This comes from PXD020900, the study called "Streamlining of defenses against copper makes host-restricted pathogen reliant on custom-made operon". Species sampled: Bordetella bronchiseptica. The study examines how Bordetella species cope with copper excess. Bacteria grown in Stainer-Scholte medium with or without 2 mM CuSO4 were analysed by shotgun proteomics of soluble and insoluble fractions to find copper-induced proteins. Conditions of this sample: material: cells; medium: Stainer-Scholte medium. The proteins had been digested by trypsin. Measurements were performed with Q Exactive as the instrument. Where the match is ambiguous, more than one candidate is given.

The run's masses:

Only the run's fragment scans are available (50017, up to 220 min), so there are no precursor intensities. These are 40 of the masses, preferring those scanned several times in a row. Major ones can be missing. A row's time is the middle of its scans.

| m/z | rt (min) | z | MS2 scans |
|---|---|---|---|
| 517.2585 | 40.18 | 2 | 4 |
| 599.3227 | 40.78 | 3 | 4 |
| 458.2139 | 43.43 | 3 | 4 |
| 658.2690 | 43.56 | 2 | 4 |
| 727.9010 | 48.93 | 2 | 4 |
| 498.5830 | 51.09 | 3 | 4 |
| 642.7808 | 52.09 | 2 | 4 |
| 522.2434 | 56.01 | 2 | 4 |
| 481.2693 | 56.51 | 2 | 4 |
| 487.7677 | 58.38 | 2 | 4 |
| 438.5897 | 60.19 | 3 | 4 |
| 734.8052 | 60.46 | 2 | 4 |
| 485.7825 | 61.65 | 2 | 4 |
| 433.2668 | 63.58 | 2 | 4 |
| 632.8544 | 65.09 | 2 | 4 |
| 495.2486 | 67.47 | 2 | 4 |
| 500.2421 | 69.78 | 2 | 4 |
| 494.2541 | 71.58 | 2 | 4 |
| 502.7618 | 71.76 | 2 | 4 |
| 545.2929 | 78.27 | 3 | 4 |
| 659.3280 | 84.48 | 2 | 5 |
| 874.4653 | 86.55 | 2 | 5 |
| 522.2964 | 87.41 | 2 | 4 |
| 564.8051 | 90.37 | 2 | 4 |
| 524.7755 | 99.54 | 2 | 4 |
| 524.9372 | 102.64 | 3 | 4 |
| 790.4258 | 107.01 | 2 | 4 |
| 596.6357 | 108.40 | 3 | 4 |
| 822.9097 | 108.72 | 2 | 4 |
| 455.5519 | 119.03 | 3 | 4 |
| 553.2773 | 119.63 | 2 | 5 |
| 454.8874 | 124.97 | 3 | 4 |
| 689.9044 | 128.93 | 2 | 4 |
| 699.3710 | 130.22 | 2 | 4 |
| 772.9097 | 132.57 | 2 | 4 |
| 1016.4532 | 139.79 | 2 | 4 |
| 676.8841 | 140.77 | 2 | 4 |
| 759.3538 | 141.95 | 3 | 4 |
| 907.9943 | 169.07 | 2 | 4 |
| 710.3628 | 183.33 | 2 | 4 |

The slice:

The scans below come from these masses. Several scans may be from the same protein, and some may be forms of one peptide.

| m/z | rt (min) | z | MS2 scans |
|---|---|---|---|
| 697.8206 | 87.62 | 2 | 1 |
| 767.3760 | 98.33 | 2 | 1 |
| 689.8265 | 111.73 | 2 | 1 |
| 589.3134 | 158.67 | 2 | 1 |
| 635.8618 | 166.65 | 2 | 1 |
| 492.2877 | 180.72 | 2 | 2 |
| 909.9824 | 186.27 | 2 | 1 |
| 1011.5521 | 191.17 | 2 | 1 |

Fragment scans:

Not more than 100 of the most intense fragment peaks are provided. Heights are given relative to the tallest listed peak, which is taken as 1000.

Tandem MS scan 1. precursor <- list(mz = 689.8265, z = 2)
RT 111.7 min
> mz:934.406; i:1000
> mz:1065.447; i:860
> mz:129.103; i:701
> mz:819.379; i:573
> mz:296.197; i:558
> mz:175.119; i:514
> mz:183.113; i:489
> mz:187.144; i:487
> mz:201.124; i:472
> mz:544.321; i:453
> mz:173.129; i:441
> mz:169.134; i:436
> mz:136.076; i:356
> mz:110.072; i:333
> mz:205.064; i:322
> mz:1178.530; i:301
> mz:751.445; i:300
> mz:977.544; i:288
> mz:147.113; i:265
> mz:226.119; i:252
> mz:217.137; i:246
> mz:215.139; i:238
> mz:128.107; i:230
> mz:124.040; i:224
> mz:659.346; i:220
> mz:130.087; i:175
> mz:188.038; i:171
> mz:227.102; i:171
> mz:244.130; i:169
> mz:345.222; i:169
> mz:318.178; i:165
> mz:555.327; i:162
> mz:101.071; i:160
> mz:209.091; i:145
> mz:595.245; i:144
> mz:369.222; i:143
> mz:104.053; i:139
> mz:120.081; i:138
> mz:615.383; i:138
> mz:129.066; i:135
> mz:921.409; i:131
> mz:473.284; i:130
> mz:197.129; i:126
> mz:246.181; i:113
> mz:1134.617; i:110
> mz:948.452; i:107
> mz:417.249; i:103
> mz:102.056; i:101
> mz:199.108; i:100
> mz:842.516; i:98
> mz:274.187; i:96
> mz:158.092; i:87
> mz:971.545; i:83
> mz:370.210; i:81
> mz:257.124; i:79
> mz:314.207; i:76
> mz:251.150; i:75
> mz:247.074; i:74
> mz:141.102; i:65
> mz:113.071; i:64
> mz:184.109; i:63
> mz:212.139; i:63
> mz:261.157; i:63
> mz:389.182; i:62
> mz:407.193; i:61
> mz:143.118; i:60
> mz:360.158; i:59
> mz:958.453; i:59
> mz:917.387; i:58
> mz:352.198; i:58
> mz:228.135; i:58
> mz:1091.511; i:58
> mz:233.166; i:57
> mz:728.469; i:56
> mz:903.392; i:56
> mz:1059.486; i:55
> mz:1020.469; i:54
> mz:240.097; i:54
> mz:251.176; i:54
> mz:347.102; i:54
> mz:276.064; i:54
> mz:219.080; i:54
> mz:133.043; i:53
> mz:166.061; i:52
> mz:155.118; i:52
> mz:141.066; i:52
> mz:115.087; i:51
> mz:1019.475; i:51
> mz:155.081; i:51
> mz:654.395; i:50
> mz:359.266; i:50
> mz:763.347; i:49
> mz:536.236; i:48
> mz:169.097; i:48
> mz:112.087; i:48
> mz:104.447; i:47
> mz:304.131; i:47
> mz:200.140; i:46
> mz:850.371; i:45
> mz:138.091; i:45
Proposed peptides:
1) VTLMDC(cam)DAQAVR [very strong]
Fragment annotation:
| m/z | ion |
|---|---|
| 101.071 | Imm-Q |
| 104.053 | Imm-M |
| 112.087 | Imm-R-NH3 |
| 133.043 | Imm-C(cam) |
| 158.092 | y1-NH3 |
| 173.129 | a2 |
| 175.119 | y1 |
| 183.113 | b2-H2O |
| 201.124 | b2 |
| 274.187 | y2 |
| 296.197 | b3-H2O |
| 314.207 | b3 |
| 345.222 | y3 |
| 347.102 | C(cam)DA internal |
| 360.158 | LMD internal |
| 370.210 | AQAV internal |
| 473.284 | y4 |
| 544.321 | y5 |
| 659.346 | y6 |
| 819.379 | y7 |
| 917.387 | y8-NH3 |
| 934.406 | y8 |
| 1065.447 | y9 |
| 1178.530 | y10 |
Probably mixed in: AAGEHEPASAVAPEPVSVPPR, 3+, precursor 690.02. Ions: y3 369.222, y5 555.327, b6 595.245, y6 654.395, y7 751.445, b9 850.371, b10 921.409, y9 977.544, b11 1020.469, b12 1091.511

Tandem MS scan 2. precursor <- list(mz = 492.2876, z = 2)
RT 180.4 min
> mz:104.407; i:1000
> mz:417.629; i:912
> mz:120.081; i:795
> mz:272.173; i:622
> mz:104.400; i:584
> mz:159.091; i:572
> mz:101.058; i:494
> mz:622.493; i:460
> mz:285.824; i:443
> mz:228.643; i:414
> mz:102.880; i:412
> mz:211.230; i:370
Proposed peptides: not identified

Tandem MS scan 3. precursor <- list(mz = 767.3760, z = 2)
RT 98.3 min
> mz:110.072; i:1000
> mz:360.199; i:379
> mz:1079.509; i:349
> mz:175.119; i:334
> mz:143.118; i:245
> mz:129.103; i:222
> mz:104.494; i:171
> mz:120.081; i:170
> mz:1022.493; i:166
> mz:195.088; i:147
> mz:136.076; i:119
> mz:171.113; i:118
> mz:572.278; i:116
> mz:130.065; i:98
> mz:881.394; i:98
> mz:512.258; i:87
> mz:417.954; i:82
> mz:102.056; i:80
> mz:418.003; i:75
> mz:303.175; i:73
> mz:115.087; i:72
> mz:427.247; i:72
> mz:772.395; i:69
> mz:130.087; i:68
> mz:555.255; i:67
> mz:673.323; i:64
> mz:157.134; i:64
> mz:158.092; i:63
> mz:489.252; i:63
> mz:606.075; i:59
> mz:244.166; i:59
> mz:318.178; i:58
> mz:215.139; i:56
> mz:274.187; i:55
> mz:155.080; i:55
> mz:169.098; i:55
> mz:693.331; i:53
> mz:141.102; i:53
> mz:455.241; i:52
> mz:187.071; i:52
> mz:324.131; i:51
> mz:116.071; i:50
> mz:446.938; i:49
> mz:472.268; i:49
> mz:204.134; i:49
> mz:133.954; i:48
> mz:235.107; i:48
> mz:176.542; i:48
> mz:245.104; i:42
Proposed peptides:
1) FGLHGSYVTPDGQR [very strong]
Fragment annotation:
| m/z | ion |
|---|---|
| 110.072 | Imm-H |
| 120.081 | Imm-F |
| 136.076 | Imm-Y |
| 143.118 | GL-CO internal |
| 158.092 | y1-NH3 |
| 171.113 | GL internal |
| 175.119 | y1 |
| 195.088 | HG internal |
| 303.175 | y2 |
| 318.178 | b3 |
| 360.199 | y3 |
| 427.247 | a4 |
| 455.241 | b4 |
| 512.258 | b5 |
| 555.255 | y5-NH3 |
| 572.278 | y5 |
| 673.323 | y6 |
| 772.395 | y7 |
| 1022.493 | y9 |
| 1079.509 | y10 |

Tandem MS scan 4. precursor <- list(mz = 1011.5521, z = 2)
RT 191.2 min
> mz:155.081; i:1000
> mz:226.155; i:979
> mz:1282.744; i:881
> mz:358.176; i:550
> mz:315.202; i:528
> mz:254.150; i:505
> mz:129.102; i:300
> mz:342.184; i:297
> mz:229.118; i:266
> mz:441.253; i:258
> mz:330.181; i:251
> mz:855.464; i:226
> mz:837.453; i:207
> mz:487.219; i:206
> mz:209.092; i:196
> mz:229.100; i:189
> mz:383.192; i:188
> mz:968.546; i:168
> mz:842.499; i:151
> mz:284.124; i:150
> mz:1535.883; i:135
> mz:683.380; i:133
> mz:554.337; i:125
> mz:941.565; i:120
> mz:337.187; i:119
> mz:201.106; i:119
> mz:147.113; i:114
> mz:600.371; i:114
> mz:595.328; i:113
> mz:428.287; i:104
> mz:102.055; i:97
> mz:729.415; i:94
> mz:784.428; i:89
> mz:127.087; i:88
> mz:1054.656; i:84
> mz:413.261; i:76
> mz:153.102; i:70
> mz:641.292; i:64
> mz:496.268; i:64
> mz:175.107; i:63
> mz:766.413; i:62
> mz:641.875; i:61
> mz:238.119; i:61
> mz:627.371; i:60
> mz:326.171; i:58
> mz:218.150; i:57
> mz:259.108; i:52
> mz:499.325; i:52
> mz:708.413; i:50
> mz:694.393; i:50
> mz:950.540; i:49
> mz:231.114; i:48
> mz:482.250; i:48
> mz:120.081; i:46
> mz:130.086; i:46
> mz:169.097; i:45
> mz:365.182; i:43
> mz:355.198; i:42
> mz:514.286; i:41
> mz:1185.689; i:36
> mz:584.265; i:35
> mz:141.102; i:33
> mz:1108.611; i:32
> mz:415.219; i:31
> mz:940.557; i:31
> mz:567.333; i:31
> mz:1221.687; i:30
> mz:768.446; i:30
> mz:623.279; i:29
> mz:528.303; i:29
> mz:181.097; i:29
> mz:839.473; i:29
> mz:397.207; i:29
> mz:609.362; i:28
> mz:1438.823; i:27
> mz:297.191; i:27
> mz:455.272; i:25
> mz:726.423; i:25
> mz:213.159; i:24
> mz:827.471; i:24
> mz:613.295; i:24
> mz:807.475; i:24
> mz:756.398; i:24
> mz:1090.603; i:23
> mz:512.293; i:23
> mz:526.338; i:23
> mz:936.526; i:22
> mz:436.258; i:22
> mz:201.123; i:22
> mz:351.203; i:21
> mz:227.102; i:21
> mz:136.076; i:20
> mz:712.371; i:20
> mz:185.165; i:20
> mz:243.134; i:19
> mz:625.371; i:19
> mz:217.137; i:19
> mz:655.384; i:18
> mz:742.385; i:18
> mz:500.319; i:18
Proposed peptides:
1) (pyro)-QFVEPGVPMLVLETALPAK [very strong]
Fragment annotation:
| m/z | ion |
|---|---|
| 102.055 | Imm-E |
| 120.081 | Imm-F |
| 129.102 | y1-H2O |
| 130.086 | y1-NH3 |
| 147.113 | y1 |
| 201.123 | y2-NH3 |
| 218.150 | y2 |
| 231.114 | a2 |
| 254.150 | PGV internal |
| 259.108 | b2 |
| 284.124 | EPG internal |
| 297.191 | y3-H2O |
| 315.202 | y3 |
| 326.171 | VEP internal |
| 330.181 | a3 |
| 342.184 | PML internal |
| 351.203 | PGVP internal |
| 358.176 | b3 |
| 383.192 | VEPG internal |
| 415.219 | LETA internal |
| 428.287 | y4 |
| 441.253 | VPML internal |
| 487.219 | b4 |
| 499.325 | y5 |
| 554.337 | PMLVL internal |
| 584.265 | b5 |
| 595.328 | PGVPML internal |
| 600.371 | y6 |
| 613.295 | a6 |
| 623.279 | b6-H2O |
| 641.292 | b6 |
| 641.875 | y12++ |
| 683.380 | PMLVLE internal |
| 729.415 | y7 |
| 768.446 | y15++ |
| 842.499 | y8 |
| 941.565 | y9 |
| 1054.656 | y10 |
| 1185.689 | y11 |
| 1282.744 | y12 |
| 1438.823 | y14 |
| 1535.883 | y15 |

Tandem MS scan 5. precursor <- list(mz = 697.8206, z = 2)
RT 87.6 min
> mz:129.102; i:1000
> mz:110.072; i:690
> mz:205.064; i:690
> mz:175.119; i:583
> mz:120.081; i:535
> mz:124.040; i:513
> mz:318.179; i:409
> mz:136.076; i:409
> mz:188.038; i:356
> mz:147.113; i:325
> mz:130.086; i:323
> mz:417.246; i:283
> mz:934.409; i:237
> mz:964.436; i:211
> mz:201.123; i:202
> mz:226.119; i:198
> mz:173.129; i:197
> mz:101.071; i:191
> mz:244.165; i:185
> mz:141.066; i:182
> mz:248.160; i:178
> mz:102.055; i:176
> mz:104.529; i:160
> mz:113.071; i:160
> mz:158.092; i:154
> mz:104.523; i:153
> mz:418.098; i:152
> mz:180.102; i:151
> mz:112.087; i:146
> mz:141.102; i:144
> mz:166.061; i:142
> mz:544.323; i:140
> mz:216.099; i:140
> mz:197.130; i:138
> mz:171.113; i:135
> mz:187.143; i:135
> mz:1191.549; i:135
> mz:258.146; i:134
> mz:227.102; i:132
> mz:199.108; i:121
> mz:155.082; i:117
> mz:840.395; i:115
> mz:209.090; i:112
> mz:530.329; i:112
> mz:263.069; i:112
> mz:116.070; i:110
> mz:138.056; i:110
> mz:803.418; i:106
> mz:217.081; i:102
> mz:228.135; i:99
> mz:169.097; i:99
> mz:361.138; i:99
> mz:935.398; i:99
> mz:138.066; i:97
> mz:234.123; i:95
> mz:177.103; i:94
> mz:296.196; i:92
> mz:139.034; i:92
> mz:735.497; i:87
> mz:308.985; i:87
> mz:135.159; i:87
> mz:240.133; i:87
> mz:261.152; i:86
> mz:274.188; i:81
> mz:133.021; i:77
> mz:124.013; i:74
Relative to scan 1, the neutral mass is about 15.99 Da heavier. Shared peaks include scan 1's b2, y1, y2, y5 and y8.
Proposed peptides:
1) VTLM(ox)DC(cam)DAQAVR [strong]
Fragment annotation:
| m/z | ion |
|---|---|
| 101.071 | Imm-Q |
| 112.087 | Imm-R-NH3 |
| 158.092 | y1-NH3 |
| 173.129 | a2 |
| 175.119 | y1 |
| 201.123 | b2 |
| 274.188 | y2 |
| 296.196 | b3-H2O |
| 544.323 | y5 |
| 934.409 | y8 |

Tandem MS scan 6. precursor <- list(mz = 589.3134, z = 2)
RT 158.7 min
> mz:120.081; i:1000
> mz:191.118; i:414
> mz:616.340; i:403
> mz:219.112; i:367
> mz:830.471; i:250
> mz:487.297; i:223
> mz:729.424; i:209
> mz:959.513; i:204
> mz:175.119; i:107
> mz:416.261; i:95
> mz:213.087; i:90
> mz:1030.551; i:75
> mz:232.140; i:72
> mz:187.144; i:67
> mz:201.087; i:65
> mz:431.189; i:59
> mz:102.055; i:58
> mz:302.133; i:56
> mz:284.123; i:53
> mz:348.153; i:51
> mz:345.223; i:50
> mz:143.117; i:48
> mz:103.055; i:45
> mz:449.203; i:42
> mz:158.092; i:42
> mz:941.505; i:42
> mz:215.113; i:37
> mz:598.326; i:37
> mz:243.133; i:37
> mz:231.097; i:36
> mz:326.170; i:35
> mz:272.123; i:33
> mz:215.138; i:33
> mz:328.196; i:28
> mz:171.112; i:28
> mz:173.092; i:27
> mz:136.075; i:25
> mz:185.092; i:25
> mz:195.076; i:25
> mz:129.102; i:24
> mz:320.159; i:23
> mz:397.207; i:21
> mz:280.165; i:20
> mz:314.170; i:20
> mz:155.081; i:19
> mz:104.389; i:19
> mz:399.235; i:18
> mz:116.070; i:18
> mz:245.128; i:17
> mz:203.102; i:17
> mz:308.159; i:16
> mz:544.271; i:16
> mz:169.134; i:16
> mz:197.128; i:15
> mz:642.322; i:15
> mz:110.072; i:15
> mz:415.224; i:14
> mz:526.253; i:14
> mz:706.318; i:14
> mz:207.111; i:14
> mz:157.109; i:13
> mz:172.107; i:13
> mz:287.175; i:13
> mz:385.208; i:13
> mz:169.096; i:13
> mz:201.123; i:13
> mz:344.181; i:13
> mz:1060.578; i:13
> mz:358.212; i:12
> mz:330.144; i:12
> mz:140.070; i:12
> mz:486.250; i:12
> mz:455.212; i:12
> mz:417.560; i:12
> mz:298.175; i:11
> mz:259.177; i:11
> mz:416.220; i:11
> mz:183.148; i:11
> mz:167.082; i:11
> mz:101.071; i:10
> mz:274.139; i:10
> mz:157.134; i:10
Proposed peptides:
1) FAETIEAALGR [very strong]
Fragment annotation:
| m/z | ion |
|---|---|
| 102.055 | Imm-E |
| 120.081 | Imm-F |
| 143.117 | LG-CO internal |
| 157.109 | y1-H2O |
| 158.092 | y1-NH3 |
| 171.112 | LG internal |
| 173.092 | AE-CO internal |
| 175.119 | y1 |
| 187.144 | TI-CO internal |
| 191.118 | a2 |
| 197.128 | TI-H2O internal |
| 201.087 | AE internal |
| 203.102 | ET-CO internal |
| 213.087 | ET-H2O internal |
| 215.113 | y2-NH3 |
| 215.138 | TI internal |
| 219.112 | b2 |
| 231.097 | ET internal |
| 232.140 | y2 |
| 243.133 | IE internal |
| 272.123 | EAA internal |
| 284.123 | AET-H2O internal |
| 302.133 | AET internal |
| 314.170 | IEA internal |
| 320.159 | a3 |
| 326.170 | ETI-H2O internal |
| 328.196 | y3-NH3 |
| 330.144 | b3-H2O |
| 344.181 | ETI internal |
| 345.223 | y3 |
| 348.153 | b3 |
| 385.208 | IEAA internal |
| 399.235 | y4-NH3 |
| 416.261 | y4 |
| 431.189 | b4-H2O |
| 449.203 | b4 |
| 487.297 | y5 |
| 544.271 | b5-H2O |
| 598.326 | y6-H2O |
| 616.340 | y6 |
| 729.424 | y7 |
| 830.471 | y8 |
| 941.505 | y9-H2O |
| 959.513 | y9 |
| 1030.551 | y10 |

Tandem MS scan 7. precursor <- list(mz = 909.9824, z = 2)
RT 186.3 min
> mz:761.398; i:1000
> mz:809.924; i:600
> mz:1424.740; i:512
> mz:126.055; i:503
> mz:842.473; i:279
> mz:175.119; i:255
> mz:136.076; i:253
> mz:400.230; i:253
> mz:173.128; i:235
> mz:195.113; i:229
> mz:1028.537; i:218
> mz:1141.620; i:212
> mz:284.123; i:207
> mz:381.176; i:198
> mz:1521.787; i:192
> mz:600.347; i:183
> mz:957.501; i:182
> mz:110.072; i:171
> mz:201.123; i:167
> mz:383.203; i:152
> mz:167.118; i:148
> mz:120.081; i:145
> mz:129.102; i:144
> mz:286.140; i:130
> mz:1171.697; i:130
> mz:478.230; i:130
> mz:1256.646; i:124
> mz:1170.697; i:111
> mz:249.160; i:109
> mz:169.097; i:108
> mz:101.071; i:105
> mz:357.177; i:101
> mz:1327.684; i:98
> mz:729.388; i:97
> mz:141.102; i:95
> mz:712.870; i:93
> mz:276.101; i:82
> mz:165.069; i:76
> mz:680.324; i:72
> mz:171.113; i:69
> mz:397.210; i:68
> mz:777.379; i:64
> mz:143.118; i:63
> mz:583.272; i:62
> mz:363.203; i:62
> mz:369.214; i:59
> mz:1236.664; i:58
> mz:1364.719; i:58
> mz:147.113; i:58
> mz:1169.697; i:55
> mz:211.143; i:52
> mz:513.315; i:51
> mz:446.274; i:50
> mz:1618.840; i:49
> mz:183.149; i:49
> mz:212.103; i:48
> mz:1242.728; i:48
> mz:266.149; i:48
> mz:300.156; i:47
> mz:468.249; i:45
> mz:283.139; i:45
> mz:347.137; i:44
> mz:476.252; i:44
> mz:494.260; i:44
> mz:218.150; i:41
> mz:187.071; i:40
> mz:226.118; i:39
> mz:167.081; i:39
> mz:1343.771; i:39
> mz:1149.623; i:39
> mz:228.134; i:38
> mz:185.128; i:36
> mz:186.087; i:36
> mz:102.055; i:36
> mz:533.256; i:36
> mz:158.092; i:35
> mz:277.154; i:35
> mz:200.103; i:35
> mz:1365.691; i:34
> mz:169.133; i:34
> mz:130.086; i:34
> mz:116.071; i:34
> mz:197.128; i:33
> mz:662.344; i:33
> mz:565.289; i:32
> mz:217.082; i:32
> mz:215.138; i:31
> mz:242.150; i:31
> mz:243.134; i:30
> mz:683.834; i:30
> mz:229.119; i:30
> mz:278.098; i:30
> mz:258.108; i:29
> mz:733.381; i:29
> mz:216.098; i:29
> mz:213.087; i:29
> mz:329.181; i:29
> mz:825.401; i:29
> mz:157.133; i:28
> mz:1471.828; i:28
Proposed peptides:
1) TVPPPADLADLESLPQR [very strong]
Fragment annotation:
| m/z | ion |
|---|---|
| 101.071 | Imm-Q |
| 102.055 | Imm-E |
| 141.102 | PA-CO internal |
| 157.133 | LA-CO internal |
| 158.092 | y1-NH3 |
| 167.118 | PP-CO internal |
| 169.097 | PA internal |
| 169.133 | VP-CO internal |
| 173.128 | a2 |
| 175.119 | y1 |
| 183.149 | LP-CO internal |
| 185.128 | LA internal |
| 187.071 | AD internal |
| 195.113 | PP internal |
| 197.128 | VP internal |
| 201.123 | b2 |
| 211.143 | LP internal |
| 215.138 | LE-CO internal |
| 217.082 | ES internal |
| 226.118 | PQ internal |
| 229.119 | DL internal |
| 243.134 | LE internal |
| 266.149 | PPA internal |
| 284.123 | PAD internal |
| 300.156 | ADL internal |
| 363.203 | PPPA internal |
| 381.176 | PPAD internal |
| 383.203 | y3-NH3 |
| 397.210 | PADL internal |
| 400.230 | y3 |
| 468.249 | PADLA internal |
| 478.230 | PPPAD internal |
| 494.260 | PPADL internal |
| 513.315 | y4 |
| 583.272 | PADLAD internal |
| 600.347 | y5 |
| 712.870 | y13++ |
| 729.388 | y6 |
| 761.398 | y14++ |
| 809.924 | y15++ |
| 842.473 | y7 |
| 957.501 | y8 |
| 1028.537 | y9 |
| 1141.620 | y10 |
| 1256.646 | y11 |
| 1327.684 | y12 |
| 1424.740 | y13 |
| 1521.787 | y14 |
| 1618.840 | y15 |

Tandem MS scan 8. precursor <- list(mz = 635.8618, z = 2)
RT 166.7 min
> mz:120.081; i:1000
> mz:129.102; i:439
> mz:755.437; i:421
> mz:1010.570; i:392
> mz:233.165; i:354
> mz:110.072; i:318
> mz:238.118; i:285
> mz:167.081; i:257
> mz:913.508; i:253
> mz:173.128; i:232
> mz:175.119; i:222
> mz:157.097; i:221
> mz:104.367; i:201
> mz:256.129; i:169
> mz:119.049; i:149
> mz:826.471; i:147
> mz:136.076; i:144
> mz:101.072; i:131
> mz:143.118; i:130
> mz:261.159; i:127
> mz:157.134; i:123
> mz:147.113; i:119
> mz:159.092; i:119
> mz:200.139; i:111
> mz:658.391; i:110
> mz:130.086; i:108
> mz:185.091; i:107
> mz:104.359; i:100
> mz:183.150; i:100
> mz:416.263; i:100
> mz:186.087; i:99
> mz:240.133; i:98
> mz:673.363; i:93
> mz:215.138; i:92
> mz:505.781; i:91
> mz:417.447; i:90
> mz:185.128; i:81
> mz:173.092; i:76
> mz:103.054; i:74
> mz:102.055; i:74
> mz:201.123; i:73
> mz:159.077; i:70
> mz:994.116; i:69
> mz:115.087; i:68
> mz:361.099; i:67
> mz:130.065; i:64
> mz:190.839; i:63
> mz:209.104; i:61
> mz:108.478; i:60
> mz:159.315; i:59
Proposed peptides:
1) IFPSAPLEAGIR [very strong]
Fragment annotation:
| m/z | ion |
|---|---|
| 102.055 | Imm-E |
| 120.081 | Imm-F |
| 175.119 | y1 |
| 233.165 | a2 |
| 238.118 | PSA-H2O internal |
| 256.129 | PSA internal |
| 261.159 | b2 |
| 416.263 | y4 |
| 505.781 | y10++ |
| 658.391 | y6 |
| 755.437 | y7 |
| 826.471 | y8 |
| 913.508 | y9 |
| 1010.570 | y10 |

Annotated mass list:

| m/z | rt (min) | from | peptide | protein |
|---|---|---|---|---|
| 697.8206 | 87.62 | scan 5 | VTLM(ox)DC(cam)DAQAVR | thrC |
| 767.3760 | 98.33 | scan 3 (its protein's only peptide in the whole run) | FGLHGSYVTPDGQR | BB0289 (rests on one peptide) |
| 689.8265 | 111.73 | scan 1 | VTLMDC(cam)DAQAVR | thrC |
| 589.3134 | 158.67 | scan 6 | FAETIEAALGR | thrC |
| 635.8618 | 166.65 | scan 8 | IFPSAPLEAGIR | ABC transporter, substrate-binding protein, family 7 (A0ABR4RGE5) |
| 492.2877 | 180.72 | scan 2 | unknown | - |
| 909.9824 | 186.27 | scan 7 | TVPPPADLADLESLPQR | thrC |
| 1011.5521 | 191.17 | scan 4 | (pyro)-QFVEPGVPMLVLETALPAK | thrC |

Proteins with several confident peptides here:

- Scans 1, 4, 5, 6 and 7: 4 peptides of Threonine synthase (thrC, A0ABR4RD87). These scans cover residues 401-459 of its 468 residues.